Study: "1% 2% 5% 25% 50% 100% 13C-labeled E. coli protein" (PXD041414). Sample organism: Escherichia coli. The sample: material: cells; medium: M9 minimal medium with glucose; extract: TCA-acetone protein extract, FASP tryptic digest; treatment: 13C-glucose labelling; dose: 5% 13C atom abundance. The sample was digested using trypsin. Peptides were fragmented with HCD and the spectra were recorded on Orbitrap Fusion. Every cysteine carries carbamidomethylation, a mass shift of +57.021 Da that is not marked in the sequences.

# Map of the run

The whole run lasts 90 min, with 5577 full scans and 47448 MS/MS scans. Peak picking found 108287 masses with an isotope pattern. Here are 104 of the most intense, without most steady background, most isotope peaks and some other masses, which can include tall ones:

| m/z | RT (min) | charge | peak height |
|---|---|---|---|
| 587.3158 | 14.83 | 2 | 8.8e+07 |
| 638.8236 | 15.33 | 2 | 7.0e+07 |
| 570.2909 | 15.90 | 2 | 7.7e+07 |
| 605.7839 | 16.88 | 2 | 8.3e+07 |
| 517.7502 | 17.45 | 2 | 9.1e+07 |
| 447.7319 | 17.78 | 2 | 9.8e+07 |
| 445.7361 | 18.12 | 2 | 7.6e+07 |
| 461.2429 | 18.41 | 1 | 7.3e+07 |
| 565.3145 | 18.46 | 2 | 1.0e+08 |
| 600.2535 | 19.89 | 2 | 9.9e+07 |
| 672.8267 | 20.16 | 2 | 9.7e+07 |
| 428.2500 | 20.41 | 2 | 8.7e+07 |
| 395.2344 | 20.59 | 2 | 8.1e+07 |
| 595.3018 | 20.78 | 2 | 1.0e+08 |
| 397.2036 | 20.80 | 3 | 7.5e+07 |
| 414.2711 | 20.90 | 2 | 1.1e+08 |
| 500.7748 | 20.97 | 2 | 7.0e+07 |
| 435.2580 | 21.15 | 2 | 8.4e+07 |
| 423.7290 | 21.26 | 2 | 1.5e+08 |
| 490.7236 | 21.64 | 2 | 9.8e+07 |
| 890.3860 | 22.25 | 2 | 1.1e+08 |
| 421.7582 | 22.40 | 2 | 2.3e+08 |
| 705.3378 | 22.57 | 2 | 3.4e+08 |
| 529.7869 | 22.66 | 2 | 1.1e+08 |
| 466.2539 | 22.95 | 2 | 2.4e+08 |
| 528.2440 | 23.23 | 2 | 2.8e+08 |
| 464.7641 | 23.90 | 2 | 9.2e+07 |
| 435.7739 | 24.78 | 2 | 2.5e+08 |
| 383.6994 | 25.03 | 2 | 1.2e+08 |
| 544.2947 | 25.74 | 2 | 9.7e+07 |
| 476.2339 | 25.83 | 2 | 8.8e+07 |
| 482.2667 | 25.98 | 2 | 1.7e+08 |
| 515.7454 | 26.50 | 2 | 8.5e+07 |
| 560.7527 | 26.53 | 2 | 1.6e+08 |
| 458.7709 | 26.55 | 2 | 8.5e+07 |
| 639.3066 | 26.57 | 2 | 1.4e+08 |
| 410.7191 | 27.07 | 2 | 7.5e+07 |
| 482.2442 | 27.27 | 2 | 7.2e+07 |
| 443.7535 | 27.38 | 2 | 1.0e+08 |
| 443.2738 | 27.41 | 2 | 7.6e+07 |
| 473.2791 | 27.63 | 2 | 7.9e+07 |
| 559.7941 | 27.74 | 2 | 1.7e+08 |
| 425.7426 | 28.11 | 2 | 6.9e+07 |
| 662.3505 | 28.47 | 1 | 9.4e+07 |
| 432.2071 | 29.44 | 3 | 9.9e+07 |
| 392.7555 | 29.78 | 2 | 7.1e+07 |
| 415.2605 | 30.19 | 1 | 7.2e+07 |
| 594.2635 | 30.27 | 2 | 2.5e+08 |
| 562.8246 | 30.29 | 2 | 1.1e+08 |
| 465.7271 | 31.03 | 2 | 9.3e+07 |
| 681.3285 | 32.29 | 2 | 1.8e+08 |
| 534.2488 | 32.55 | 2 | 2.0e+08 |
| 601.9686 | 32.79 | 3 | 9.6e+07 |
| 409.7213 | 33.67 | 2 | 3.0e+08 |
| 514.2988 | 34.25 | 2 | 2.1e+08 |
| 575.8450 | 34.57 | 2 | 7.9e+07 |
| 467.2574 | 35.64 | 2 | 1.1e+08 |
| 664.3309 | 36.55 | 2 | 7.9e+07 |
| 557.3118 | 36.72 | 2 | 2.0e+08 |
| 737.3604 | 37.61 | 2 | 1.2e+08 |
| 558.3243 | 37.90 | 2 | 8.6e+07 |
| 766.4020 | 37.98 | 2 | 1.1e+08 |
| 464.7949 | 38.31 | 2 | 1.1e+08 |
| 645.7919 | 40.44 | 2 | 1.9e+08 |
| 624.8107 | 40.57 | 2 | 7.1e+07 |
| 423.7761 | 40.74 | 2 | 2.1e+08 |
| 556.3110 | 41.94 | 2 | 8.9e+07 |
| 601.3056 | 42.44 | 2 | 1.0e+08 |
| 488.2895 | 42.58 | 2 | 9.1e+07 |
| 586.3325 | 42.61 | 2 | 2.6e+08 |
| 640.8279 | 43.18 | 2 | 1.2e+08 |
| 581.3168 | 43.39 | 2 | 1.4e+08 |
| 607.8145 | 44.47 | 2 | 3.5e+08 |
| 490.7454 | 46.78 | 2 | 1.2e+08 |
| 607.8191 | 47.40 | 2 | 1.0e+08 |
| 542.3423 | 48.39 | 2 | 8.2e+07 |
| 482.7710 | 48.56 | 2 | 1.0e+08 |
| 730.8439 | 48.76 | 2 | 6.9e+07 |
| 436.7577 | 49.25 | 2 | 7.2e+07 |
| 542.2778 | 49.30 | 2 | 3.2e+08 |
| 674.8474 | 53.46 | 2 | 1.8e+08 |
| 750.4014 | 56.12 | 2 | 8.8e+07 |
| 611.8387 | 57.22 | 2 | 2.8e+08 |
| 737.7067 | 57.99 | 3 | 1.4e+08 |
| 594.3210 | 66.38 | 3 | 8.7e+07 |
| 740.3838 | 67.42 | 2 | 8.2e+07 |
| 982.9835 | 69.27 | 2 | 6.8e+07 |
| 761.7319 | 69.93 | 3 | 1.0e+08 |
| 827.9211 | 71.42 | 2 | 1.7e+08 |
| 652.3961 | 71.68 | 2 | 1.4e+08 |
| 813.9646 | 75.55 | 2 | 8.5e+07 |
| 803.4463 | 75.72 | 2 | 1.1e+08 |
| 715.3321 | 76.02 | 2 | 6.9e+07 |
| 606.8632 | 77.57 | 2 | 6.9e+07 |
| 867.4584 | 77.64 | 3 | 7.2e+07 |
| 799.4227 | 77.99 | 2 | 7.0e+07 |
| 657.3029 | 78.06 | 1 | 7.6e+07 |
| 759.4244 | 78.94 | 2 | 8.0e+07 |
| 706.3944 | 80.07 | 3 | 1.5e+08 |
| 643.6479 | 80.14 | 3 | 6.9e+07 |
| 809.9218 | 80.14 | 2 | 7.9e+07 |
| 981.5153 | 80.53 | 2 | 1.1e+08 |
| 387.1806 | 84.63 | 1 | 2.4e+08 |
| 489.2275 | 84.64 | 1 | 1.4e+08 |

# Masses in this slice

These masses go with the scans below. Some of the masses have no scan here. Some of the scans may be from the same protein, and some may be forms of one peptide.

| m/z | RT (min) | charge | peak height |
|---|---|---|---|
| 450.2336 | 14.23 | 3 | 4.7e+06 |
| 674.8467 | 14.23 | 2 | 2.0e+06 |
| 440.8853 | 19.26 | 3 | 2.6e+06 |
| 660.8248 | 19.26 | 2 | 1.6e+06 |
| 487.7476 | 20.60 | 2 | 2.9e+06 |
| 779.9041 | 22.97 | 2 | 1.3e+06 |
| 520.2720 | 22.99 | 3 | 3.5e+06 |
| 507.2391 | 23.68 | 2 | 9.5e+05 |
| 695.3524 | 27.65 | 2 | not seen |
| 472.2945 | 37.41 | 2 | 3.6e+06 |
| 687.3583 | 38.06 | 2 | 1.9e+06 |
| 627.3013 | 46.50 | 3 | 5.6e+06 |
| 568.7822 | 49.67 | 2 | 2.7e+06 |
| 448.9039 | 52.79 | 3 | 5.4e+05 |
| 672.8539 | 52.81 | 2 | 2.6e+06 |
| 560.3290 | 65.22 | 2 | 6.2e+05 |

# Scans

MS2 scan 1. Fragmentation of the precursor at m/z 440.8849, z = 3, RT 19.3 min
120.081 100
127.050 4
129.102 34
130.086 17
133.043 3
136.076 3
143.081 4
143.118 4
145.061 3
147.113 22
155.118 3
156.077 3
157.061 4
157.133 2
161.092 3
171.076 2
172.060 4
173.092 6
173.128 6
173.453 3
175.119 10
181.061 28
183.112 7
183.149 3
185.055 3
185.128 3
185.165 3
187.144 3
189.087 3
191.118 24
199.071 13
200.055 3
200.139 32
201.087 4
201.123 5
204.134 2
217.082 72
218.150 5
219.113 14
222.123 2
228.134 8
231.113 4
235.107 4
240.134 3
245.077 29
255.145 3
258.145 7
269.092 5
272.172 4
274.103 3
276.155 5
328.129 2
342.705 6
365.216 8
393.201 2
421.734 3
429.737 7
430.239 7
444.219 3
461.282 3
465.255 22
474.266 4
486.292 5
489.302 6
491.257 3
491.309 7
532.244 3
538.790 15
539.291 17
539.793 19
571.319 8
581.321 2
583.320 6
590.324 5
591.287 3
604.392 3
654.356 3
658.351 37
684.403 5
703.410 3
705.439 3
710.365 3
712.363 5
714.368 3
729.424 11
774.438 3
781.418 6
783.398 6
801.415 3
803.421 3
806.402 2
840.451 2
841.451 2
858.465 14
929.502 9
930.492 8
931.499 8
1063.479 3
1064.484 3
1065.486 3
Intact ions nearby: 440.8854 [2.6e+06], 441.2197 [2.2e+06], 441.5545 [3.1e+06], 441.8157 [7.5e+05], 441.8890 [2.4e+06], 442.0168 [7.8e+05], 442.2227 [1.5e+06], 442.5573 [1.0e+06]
Labelled peaks: 147.113: y1 +K, 276.155: y2 +E, 486.292: y4 +PL, 729.424: y6 +SR, 365.216: y6²⁺, 858.465: y7 +E, 429.737: y7²⁺, 929.502: y8 +A, 465.255: y8²⁺, 538.790: y9²⁺ +F, 245.077: b2 +DE, 129.102: y1-H2O, 130.086: y1-NH3, 258.145: y2-H2O, 840.451: y7-H2O, 217.082: a2, 173.092: AE-CO internal, 191.118: FA-CO internal, 201.087: AE internal, 219.113: FA internal, 444.219: AESR internal, 120.081: immonium F, 430.239: y7²⁺ M+1, 539.291: y9²⁺ M+1, 539.793: y9²⁺ M+2, 841.451: y7-H2O M+1
Best match: DEFAESRPLEK
ID confidence: 99%
Also possible: none found
Protein: Probable acrylyl-CoA reductase AcuI (acuI, P26646)

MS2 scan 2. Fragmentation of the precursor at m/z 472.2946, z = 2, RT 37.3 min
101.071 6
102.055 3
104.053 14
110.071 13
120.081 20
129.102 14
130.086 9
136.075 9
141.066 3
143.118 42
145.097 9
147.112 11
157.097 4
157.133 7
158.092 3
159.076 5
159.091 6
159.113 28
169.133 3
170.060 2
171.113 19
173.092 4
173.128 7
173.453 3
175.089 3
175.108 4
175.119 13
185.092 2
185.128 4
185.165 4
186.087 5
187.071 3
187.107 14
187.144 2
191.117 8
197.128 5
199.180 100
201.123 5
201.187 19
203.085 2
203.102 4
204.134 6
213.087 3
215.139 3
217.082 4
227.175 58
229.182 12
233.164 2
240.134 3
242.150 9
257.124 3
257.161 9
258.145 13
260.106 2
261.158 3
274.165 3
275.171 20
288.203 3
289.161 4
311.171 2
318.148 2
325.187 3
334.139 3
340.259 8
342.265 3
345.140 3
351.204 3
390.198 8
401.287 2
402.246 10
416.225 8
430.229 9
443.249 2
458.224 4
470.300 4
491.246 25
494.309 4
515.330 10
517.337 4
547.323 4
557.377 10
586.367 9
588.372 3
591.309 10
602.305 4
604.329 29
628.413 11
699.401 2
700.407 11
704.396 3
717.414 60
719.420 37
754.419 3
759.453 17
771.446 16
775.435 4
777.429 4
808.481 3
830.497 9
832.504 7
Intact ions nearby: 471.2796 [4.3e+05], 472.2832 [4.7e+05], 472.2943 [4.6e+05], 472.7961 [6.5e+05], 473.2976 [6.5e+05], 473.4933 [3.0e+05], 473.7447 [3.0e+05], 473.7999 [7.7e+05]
Labelled peaks: 147.112: y1 +K, 275.171: y2 +Q, 390.198: y3 +D, 491.246: y4 +T, 604.329: y5 +L, 717.414: y6 +L, 830.497: y7 +L, 227.175: b2 +LL, 340.259: b3 +L, 129.102: y1-H2O, 130.086: y1-NH3, 257.161: y2-H2O, 258.145: y2-NH3, 699.401: y6-H2O, 199.180: a2, 345.140: TDQ internal, 443.249: LLTD internal, 458.224: LTDQ internal, 101.071: immonium Q
Best match: LLLLTDQK
ID confidence: 99%
Also possible: none found
Protein: Glutamate 5-kinase (proB, P0A7B7)
Likely co-fragmented peptide: GIANALLNR, 2+, precursor 471.28. Ions: 171.113: b2, 175.119: y1, 242.150: b3, 289.161: y2, 402.246: y3, 515.330: y4, 586.367: y5, 700.407: y6, 771.446: y7

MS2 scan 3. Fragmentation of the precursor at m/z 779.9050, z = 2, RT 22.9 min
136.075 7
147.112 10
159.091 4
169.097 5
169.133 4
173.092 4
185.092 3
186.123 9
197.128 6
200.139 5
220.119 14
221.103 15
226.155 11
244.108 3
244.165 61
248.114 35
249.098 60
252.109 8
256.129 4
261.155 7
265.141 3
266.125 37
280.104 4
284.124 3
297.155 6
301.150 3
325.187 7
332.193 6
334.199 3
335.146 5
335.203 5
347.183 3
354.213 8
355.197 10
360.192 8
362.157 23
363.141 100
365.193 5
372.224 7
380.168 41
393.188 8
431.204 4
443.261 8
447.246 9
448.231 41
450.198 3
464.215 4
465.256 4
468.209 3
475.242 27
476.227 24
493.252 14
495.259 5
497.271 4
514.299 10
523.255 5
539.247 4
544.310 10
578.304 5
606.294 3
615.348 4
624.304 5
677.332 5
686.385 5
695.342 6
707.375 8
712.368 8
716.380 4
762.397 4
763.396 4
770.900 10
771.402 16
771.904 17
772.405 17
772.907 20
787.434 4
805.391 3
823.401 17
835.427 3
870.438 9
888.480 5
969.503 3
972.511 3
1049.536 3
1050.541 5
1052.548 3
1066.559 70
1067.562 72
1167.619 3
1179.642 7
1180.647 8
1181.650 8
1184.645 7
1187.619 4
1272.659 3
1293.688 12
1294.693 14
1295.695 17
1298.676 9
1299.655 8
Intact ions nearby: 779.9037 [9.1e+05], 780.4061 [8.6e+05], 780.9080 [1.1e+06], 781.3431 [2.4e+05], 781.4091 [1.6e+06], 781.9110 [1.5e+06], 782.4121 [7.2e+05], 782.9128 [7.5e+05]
Labelled peaks: 147.112: y1 +K, 244.165: y2 +P, 372.224: y3 +Q, 443.261: y4 +A, 544.310: y5 +T, 707.375: y6 +Y, 870.438: y7 +Y, 969.503: y8 +V, 1066.559: y9 +P, 1179.642: y10 +I, 1293.688: y11 +N, 266.125: b2 +QH, 380.168: b3 +N, 493.252: b4 +I, 226.155: y2-H2O, 354.213: y3-H2O, 355.197: y3-NH3, 1049.536: y9-NH3, 248.114: b2-H2O, 249.098: b2-NH3, 362.157: b3-H2O, 363.141: b3-NH3, 475.242: b4-H2O, 476.227: b4-NH3, 465.256: a4, 770.900: precursor-H2O²⁺, 169.133: PV-CO internal, 173.092: TA internal, 197.128: PV internal, 252.109: HN internal, 297.155: AQP internal, 301.150: TAQ internal, 325.187: NIP internal, 360.192: PVY internal, 365.193: HNI internal, 464.215: YTAQ internal, 523.255: PVYY internal, 624.304: PVYYT internal, 695.342: PVYYTA internal, 136.075: immonium Y, 771.402: precursor-H2O²⁺ M+1, 771.904: precursor-H2O²⁺ M+2, 772.405: precursor-H2O²⁺ M+3, 1067.562: y9 M+1, 1180.647: y10 M+1, 1181.650: y10 M+2, 1294.693: y11 M+1, 1295.695: y11 M+2
Best match: QHNIPVYYTAQPK
ID confidence: 99%
Also possible: none found
Protein: Enterobactin synthase component B (entB, P0ADI5)

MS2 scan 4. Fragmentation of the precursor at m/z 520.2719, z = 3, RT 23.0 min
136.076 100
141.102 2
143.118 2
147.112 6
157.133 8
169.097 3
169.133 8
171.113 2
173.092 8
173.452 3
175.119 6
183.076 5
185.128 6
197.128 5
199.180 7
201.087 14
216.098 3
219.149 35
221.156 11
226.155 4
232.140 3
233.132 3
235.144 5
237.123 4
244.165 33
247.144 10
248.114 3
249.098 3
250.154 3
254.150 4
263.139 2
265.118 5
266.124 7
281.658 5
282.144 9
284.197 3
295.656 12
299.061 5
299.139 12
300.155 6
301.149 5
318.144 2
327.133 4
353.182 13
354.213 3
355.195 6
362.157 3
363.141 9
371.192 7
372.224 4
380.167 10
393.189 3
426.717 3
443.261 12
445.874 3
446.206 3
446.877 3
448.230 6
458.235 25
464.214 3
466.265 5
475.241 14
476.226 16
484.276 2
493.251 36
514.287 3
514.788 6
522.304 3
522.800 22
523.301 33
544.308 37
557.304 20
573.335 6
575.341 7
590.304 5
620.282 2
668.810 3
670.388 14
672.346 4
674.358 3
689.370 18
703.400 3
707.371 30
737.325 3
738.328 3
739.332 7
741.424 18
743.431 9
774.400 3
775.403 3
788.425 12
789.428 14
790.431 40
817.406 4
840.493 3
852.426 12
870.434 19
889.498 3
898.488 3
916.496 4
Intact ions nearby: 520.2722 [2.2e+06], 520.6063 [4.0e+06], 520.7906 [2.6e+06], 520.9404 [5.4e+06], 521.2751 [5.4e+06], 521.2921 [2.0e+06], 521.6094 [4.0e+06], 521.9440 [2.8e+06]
Same neutral mass as scan 3, at another charge and at about the same time. Shared peaks include that scan's b4, y1, y2, y3, y4, y5, y6 and y7.
Labelled peaks: 147.112: y1 +K, 244.165: y2 +P, 372.224: y3 +Q, 443.261: y4 +A, 544.308: y5 +T, 707.371: y6 +Y, 870.434: y7 +Y, 266.124: b2 +QH, 380.167: b3 +N, 493.251: b4 +I, 590.304: b5 +P, 295.656: b5²⁺, 689.370: b6 +V, 426.717: b7²⁺ +Y, 226.155: y2-H2O, 354.213: y3-H2O, 355.195: y3-NH3, 248.114: b2-H2O, 249.098: b2-NH3, 362.157: b3-H2O, 363.141: b3-NH3, 475.241: b4-H2O, 476.226: b4-NH3, 672.346: b6-NH3, 169.133: PV-CO internal, 173.092: TA internal, 197.128: PV internal, 235.144: VY-CO internal, 237.123: YT-CO internal, 263.139: VY internal, 265.118: YT internal, 299.139: YY-CO internal, 301.149: TAQ internal, 327.133: YY internal, 464.214: YTAQ internal, 136.076: immonium Y
Best match: QHNIPVYYTAQPK
ID confidence: 99%
Also possible: none found
Protein: Enterobactin synthase component B (entB, P0ADI5)

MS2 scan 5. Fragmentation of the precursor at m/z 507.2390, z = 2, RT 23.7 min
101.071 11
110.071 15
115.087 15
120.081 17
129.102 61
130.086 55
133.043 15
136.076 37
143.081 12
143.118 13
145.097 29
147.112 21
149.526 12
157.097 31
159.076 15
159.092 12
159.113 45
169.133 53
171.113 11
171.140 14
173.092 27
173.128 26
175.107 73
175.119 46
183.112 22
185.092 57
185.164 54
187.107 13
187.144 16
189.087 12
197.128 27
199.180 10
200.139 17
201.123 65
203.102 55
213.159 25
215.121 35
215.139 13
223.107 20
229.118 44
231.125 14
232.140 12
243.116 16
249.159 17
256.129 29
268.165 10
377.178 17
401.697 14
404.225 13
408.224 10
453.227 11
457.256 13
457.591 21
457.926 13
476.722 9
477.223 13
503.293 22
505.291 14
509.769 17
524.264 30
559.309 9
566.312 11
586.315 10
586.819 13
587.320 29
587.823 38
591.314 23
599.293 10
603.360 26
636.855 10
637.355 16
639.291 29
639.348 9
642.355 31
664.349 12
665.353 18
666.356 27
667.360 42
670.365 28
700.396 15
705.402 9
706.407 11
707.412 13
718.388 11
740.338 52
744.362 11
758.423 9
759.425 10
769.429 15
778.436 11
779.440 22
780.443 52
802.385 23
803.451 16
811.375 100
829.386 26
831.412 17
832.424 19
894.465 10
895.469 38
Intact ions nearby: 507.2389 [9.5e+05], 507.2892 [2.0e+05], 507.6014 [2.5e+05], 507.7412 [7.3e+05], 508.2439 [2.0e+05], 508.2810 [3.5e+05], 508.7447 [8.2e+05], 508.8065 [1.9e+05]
Labelled peaks: 175.119: y1 +R, 453.227: y3 +FM, 524.264: y4 +A, 639.291: y5 +D, 740.338: y6 +T, 811.375: y7 +A, 203.102: b2 +TT, 185.092: b2-H2O, 256.129: b3-H2O, 175.107: a2, 120.081: immonium F
Best match: TTATDAFMR
ID confidence: 99%
Also possible: none found
Protein: Enterobactin synthase component B (entB, P0ADI5)

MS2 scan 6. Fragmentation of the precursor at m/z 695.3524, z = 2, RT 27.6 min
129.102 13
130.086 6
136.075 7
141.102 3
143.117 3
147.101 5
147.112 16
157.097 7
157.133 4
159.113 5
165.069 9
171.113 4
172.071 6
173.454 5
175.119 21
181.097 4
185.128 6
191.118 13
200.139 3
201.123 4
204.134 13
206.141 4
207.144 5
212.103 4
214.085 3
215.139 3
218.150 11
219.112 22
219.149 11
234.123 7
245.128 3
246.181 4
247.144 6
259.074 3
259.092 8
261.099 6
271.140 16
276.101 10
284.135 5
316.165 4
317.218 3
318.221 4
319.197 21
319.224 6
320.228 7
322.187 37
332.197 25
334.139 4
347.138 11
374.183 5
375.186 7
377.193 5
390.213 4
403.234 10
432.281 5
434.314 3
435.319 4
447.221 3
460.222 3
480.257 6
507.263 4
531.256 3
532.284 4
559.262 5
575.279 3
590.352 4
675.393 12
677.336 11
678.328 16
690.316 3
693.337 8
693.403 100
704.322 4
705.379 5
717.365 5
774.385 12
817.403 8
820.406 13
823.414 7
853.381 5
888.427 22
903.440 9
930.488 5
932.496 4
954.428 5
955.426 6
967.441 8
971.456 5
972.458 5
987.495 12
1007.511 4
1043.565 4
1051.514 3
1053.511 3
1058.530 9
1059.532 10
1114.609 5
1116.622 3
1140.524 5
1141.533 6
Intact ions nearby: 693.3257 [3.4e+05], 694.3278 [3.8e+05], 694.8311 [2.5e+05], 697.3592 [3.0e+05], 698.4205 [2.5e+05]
Labelled peaks: 147.112: y1 +K, 204.134: y2 +G, 447.221: y4 +QD, 575.279: y5 +Q, 704.322: y6 +E, 817.403: y7 +L, 930.488: y8 +L, 1043.565: y9 +L, 1114.609: y10 +A, 276.101: b2 +M(ox)Q, 347.138: b3 +A, 460.222: b4 +L, 129.102: y1-H2O, 130.086: y1-NH3, 212.103: b2-CH4SO, 259.074: b2-NH3
Best match: M(ox)QALLLEQQDGK
ID confidence: 90%
Also possible: none found
Protein: Probable acrylyl-CoA reductase AcuI (acuI, P26646)

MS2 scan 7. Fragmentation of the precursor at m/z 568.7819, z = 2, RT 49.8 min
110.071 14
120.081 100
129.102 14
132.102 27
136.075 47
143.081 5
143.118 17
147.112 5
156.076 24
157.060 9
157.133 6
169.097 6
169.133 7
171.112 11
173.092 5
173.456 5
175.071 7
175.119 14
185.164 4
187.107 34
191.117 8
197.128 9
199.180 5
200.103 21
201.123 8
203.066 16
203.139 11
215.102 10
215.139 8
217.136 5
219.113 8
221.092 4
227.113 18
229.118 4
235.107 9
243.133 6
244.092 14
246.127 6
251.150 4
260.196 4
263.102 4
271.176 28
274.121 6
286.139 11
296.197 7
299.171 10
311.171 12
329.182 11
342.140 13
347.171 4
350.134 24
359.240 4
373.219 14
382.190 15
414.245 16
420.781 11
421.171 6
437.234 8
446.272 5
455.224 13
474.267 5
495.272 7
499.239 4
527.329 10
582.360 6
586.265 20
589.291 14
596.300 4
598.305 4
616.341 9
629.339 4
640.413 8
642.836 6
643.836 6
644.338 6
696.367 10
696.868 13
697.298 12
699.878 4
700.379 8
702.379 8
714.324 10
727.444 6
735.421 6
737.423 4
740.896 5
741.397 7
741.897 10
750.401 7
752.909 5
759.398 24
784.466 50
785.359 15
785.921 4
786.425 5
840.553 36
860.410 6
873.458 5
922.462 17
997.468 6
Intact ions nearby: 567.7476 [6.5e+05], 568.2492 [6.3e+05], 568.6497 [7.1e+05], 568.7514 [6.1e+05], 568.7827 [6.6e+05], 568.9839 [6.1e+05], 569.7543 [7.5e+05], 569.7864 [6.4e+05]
Labelled peaks: 175.119: y1 +R, 359.240: y3 +AL, 474.267: y4 +D, 589.291: y5 +D, 702.379: y6 +I, 759.398: y7 +G, 922.462: y8 +Y, 215.102: b2 +DV, 271.176: y2-NH3, 187.107: a2, 136.075: immonium Y
Best match: DVYGIDDALR
ID confidence: 99%
Also possible: none found
Protein: Glutamate 5-kinase (proB, P0A7B7)

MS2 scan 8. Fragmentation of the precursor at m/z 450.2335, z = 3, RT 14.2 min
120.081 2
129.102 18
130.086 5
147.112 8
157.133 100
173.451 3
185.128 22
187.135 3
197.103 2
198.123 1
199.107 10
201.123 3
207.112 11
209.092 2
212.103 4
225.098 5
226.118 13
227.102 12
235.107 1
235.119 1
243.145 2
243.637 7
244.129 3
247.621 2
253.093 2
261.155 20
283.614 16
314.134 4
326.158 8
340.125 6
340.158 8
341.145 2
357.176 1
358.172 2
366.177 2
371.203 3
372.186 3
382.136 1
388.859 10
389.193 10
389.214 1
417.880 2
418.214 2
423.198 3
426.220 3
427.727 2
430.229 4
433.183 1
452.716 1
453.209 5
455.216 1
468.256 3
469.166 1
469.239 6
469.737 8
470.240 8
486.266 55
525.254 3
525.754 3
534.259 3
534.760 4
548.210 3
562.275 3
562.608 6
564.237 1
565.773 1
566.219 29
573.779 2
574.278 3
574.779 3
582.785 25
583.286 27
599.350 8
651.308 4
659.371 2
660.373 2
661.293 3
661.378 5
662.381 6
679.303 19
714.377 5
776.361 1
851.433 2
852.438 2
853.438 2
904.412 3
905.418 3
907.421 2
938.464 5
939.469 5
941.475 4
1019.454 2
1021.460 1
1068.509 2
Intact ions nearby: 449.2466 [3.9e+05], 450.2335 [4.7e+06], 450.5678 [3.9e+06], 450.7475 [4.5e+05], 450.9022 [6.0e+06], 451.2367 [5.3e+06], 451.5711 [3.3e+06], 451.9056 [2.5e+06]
Labelled peaks: 147.112: y1 +K, 261.155: y2 +N, 389.214: y3 +Q, 486.266: y4 +P, 243.637: y4²⁺, 599.350: y5 +I, 714.377: y6 +D, 851.433: y7 +H, 426.220: y7²⁺, 938.464: y8 +S, 469.737: y8²⁺, 534.259: y9²⁺ +E, 582.785: y10²⁺ +P, 388.859: y10³⁺, 185.128: b2 +AL, 129.102: y1-H2O, 130.086: y1-NH3, 243.145: y2-H2O, 244.129: y2-NH3, 371.203: y3-H2O, 372.186: y3-NH3, 468.256: y4-H2O, 469.239: y4-NH3, 525.254: y9-H2O²⁺, 573.779: y10-H2O²⁺, 157.133: a2, 197.103: SH-CO internal, 198.123: PQ-CO internal, 199.107: PE-CO internal, 209.092: PE-H2O internal, 225.098: SH internal, 226.118: PQ internal, 227.102: PE internal, 253.093: HD internal, 314.134: PES internal, 340.125: SHD internal, 340.158: PQN internal, 366.177: HDI internal, 453.209: SHDI internal, 469.166: ESHD internal, 566.219: PESHD internal, 679.303: PESHDI internal, 389.193: y10³⁺ M+1, 470.240: y8²⁺ M+1, 525.754: y9-H2O²⁺ M+1, 534.760: y9²⁺ M+1, 583.286: y10²⁺ M+1, 852.438: y7 M+1, 853.438: y7 M+2, 939.469: y8 M+1
Best match: ALPESHDIPQNK
ID confidence: 99%
Also possible: none found
Protein: Enterobactin synthase component B (entB, P0ADI5)

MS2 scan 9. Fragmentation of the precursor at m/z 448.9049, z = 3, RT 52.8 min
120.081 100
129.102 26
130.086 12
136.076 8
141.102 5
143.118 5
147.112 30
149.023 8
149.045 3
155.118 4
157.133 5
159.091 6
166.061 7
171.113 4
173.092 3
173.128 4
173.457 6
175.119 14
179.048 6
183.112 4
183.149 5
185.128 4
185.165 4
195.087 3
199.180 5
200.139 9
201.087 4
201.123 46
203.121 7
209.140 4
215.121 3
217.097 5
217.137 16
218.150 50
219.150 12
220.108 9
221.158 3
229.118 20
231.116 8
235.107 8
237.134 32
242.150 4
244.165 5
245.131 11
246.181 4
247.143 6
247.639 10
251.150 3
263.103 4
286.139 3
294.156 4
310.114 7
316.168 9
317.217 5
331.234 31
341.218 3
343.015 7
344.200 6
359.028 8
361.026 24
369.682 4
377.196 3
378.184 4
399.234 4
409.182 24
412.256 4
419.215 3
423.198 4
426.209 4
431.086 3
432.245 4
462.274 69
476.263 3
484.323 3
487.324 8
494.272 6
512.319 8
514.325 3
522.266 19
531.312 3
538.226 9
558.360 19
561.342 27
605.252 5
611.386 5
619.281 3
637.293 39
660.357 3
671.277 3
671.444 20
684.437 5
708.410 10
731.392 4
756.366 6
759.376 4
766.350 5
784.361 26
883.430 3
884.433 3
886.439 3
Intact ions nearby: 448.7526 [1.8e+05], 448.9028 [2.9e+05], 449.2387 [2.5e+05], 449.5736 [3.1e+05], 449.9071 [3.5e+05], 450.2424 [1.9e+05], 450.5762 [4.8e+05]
Labelled peaks: 147.112: y1 +K, 218.150: y2 +A, 331.234: y3 +L, 462.274: y4 +M, 561.342: y5 +V, 708.410: y6 +F, 237.134: b2 +VH, 294.156: b3 +G, 409.182: b4 +D, 522.266: b5 +I, 637.293: b6 +D, 784.361: b7 +F, 883.430: b8 +V, 129.102: y1-H2O, 130.086: y1-NH3, 200.139: y2-H2O, 201.123: y2-NH3, 619.281: b6-H2O, 766.350: b7-H2O, 209.140: a2, 494.272: a5, 756.366: a7, 157.133: LA-CO internal, 185.128: LA internal, 195.087: HG internal, 203.121: VM-CO internal, 217.137: ML-CO internal, 219.150: FV-CO internal, 229.118: DI internal, 231.116: VM internal, 235.107: DF-CO internal, 245.131: ML internal, 247.143: FV internal, 263.103: DF internal, 286.139: GDI internal, 310.114: HGD internal, 316.168: MLA internal, 344.200: VML internal, 378.184: FVM internal, 423.198: HGDI internal, 120.081: immonium F
Best match: VHGDIDFVMLAK
ID confidence: 99%
Also possible: none found
Protein: Enterobactin synthase component B (entB, P0ADI5)

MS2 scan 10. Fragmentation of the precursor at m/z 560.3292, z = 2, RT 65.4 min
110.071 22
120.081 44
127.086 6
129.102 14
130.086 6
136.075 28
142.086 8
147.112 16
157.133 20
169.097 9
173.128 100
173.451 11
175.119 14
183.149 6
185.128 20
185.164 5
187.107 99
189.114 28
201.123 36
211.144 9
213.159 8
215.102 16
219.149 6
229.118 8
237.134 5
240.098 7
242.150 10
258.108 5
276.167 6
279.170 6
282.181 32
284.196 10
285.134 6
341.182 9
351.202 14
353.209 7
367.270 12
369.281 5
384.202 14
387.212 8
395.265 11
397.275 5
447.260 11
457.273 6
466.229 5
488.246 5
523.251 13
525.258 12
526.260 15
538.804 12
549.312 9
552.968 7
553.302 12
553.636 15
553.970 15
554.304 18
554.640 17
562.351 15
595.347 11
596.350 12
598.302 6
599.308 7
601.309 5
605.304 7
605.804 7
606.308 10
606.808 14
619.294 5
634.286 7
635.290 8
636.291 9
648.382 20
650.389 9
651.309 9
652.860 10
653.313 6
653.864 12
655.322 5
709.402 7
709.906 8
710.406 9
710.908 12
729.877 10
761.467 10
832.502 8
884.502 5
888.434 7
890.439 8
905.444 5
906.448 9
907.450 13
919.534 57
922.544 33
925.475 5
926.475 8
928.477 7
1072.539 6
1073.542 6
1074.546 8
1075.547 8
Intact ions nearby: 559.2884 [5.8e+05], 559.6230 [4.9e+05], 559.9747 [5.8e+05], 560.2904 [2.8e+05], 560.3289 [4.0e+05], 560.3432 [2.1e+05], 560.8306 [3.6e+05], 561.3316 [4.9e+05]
Labelled peaks: 175.119: y1 +R, 549.312: y4 +NIF, 648.382: y5 +V, 761.467: y6 +I, 832.502: y7 +A, 919.534: y8 +S, 201.123: b2 +TV, 341.182: b4-H2O, 173.128: a2, 284.196: AIV internal, 120.081: immonium F
Best match: TVSAIVNIFR
ID confidence: 99%
Also possible: none found
Protein: D-methionine transport system permease protein MetI (metI, Q8X800)

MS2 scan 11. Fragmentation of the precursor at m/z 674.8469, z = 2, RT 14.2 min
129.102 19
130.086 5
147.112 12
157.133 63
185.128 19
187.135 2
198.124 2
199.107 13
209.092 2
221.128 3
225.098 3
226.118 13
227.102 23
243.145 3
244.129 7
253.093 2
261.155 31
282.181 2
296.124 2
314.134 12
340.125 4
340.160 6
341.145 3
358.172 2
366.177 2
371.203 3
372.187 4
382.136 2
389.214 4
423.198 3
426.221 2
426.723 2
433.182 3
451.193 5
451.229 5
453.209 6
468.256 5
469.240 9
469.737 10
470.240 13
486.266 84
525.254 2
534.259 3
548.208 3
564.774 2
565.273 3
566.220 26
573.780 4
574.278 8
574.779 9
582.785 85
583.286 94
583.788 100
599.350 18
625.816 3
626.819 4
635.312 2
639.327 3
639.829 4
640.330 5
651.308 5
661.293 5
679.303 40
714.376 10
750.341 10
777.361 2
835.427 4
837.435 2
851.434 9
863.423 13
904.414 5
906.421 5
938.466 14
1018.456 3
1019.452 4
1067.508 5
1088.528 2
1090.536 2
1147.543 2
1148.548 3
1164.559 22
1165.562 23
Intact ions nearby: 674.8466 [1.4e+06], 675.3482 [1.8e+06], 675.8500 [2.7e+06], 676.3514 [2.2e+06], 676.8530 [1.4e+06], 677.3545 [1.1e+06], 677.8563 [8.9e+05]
The same neutral mass as scan 8, in a different charge state and at about the same time. The peaks in common include scan 8's y5, y6, y7, y7²⁺, y8, y8²⁺, y9²⁺ and y10²⁺.
Labelled peaks: 147.112: y1 +K, 261.155: y2 +N, 389.214: y3 +Q, 486.266: y4 +P, 599.350: y5 +I, 714.376: y6 +D, 851.434: y7 +H, 426.221: y7²⁺, 938.466: y8 +S, 469.737: y8²⁺, 1067.508: y9 +E, 534.259: y9²⁺, 1164.559: y10 +P, 582.785: y10²⁺, 639.327: y11²⁺ +L, 185.128: b2 +AL, 282.181: b3 +P, 635.312: b6 +ESH, 750.341: b7 +D, 863.423: b8 +I, 1088.528: b10 +PQ, 129.102: y1-H2O, 130.086: y1-NH3, 243.145: y2-H2O, 244.129: y2-NH3, 371.203: y3-H2O, 372.187: y3-NH3, 468.256: y4-H2O, 469.240: y4-NH3, 525.254: y9-H2O²⁺, 1147.543: y10-NH3, 573.780: y10-H2O²⁺, 157.133: a2, 835.427: a8, 198.124: PQ-CO internal, 199.107: PE-CO internal, 209.092: PE-H2O internal, 225.098: SH internal, 226.118: PQ internal, 227.102: PE internal, 253.093: HD internal, 296.124: PES-H2O internal, 314.134: PES internal, 340.125: SHD internal, 340.160: PQN internal, 366.177: HDI internal, 451.193: PESH internal, 453.209: SHDI internal, 566.220: PESHD internal, 679.303: PESHDI internal, 583.286: y10²⁺ M+1, 583.788: y10²⁺ M+2, 639.829: y11²⁺ M+1, 640.330: y11²⁺ M+2, 1148.548: y10-NH3 M+1, 1165.562: y10 M+1
Best match: ALPESHDIPQNK
ID confidence: 99%
Also possible: none found
Protein: Enterobactin synthase component B (entB, P0ADI5)

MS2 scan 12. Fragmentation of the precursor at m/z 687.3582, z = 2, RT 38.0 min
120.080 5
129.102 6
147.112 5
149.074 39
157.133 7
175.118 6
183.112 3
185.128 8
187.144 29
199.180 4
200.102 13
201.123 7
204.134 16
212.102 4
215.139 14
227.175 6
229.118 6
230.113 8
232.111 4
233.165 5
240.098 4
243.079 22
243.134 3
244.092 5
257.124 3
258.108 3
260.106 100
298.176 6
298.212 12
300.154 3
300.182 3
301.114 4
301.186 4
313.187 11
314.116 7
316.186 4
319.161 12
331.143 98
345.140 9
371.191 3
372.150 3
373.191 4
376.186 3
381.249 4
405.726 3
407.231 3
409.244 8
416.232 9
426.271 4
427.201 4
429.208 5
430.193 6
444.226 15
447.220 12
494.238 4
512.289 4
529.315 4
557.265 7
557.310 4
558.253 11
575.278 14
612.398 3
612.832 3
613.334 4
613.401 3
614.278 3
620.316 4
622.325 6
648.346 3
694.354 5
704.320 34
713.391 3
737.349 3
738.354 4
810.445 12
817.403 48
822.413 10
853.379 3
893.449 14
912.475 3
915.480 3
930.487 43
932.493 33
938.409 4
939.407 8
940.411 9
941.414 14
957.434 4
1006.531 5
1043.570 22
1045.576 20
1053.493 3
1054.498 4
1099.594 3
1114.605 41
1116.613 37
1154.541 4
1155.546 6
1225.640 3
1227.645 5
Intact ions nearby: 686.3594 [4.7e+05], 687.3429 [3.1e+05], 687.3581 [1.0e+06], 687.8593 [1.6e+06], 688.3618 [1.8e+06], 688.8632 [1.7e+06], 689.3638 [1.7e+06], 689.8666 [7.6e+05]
Compared with scan 6, the neutral mass is about 15.99 Da lighter. The peaks in common include scan 6's y2, y4, y5, y6, y7, y8, y9 and y10. Shifted by that mass: scan 6's b2 to 260.106, b3 to 331.143, b4 to 444.226.
Labelled peaks: 147.112: y1 +K, 204.134: y2 +G, 319.161: y3 +D, 447.220: y4 +Q, 575.278: y5 +Q, 704.320: y6 +E, 817.403: y7 +L, 930.487: y8 +L, 1043.570: y9 +L, 1114.605: y10 +A, 260.106: b2 +MQ, 331.143: b3 +A, 444.226: b4 +L, 557.310: b5 +L, 129.102: y1-H2O, 429.208: y4-H2O, 430.193: y4-NH3, 557.265: y5-H2O, 558.253: y5-NH3, 912.475: y8-H2O, 1225.640: y11-NH3, 612.832: y11-H2O²⁺, 243.079: b2-NH3, 314.116: b3-NH3, 427.201: b4-NH3, 232.111: a2, 416.232: a4, 529.315: a5, 157.133: AL-CO internal, 185.128: AL internal, 199.180: LL-CO internal, 200.102: QA internal, 215.139: LE-CO internal, 227.175: LL internal, 230.113: EQ-CO internal, 240.098: EQ-H2O internal, 243.134: LE internal, 244.092: QD internal, 257.124: QQ internal, 258.108: EQ internal, 298.212: ALL internal, 301.114: QDG internal, 313.187: QAL internal, 371.191: LEQ internal, 372.150: QQD internal, 426.271: QALL internal, 613.334: y11-H2O²⁺ M+1
Best match: MQALLLEQQDGK
ID confidence: 99%
Also possible: none found
Protein: Probable acrylyl-CoA reductase AcuI (acuI, P26646)

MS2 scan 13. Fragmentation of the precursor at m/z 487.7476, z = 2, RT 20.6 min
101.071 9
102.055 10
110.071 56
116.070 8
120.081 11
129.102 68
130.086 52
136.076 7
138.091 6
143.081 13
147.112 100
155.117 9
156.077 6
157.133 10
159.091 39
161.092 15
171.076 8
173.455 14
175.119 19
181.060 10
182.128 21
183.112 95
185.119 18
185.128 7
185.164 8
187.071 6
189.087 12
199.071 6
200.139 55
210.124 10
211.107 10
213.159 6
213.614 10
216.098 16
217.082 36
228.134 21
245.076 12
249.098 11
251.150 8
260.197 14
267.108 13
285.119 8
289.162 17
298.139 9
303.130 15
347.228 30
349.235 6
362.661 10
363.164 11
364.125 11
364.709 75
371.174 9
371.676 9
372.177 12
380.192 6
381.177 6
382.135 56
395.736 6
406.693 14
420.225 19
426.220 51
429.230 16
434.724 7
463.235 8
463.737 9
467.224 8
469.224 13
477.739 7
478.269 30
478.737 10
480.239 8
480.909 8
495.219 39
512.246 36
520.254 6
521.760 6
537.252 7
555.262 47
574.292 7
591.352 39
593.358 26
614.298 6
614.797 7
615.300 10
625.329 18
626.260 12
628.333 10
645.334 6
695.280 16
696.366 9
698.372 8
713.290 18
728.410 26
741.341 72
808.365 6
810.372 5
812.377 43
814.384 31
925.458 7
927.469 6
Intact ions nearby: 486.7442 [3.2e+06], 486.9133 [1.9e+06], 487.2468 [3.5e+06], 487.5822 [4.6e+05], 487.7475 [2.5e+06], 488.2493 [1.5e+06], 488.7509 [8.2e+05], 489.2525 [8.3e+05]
Labelled peaks: 147.112: y1 +K, 260.197: y2 +L, 347.228: y3 +S, 478.269: y4 +M, 591.352: y5 +L, 728.410: y6 +H, 364.709: y6²⁺, 429.230: y7²⁺ +E, 245.076: b2 +DE, 382.135: b3 +H, 495.219: b4 +L, 626.260: b5 +M, 713.290: b6 +S, 129.102: y1-H2O, 130.086: y1-NH3, 420.225: y7-H2O²⁺, 364.125: b3-H2O, 695.280: b6-H2O, 808.365: b7-H2O, 217.082: a2, 467.224: a4, 477.739: precursor-H2O²⁺, 380.192: EHL internal, 469.224: HLMS internal, 102.055: immonium E, 110.071: immonium H
Best match: DEHLMSLK via the M+2 peak
ID confidence: 99%
Also possible: none found
Protein: Enterobactin synthase component B (entB, P0ADI5)

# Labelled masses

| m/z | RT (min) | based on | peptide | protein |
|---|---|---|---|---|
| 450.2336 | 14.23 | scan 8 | ALPESHDIPQNK | entB |
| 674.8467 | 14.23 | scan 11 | ALPESHDIPQNK | entB |
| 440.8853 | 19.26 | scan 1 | DEFAESRPLEK | acuI |
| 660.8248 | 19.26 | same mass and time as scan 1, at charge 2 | DEFAESRPLEK | acuI |
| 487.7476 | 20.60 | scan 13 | DEHLMSLK via the M+2 peak | entB |
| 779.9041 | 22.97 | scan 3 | QHNIPVYYTAQPK | entB |
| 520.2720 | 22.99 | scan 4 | QHNIPVYYTAQPK | entB |
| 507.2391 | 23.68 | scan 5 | TTATDAFMR | entB |
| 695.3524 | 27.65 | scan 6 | M(ox)QALLLEQQDGK | acuI |
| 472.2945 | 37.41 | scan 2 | LLLLTDQK | proB |
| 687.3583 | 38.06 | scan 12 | MQALLLEQQDGK | acuI |
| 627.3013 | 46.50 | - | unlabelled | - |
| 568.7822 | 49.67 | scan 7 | DVYGIDDALR | proB |
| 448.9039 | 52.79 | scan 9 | VHGDIDFVMLAK | entB |
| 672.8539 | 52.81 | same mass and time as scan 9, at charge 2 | VHGDIDFVMLAK | entB |
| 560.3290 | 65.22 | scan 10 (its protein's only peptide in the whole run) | TVSAIVNIFR | metI (rests on one peptide) |

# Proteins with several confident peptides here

- Scans 1, 6 and 12: 2 peptides of Probable acrylyl-CoA reductase AcuI (acuI, P26646). These scans cover residues 1-12 and 199-209 of its 324 residues.
- Scans 2 and 7: 2 peptides of Glutamate 5-kinase (proB, P0A7B7). These scans cover residues 165-172 and 190-199 of its 367 residues.
- Scans 3, 4, 5, 8, 9, 11 and 13: 5 peptides of Enterobactin synthase component B (entB, P0ADI5). These scans cover residues 10-21, 69-81, 159-167, 184-191 and 258-269 of its 285 residues.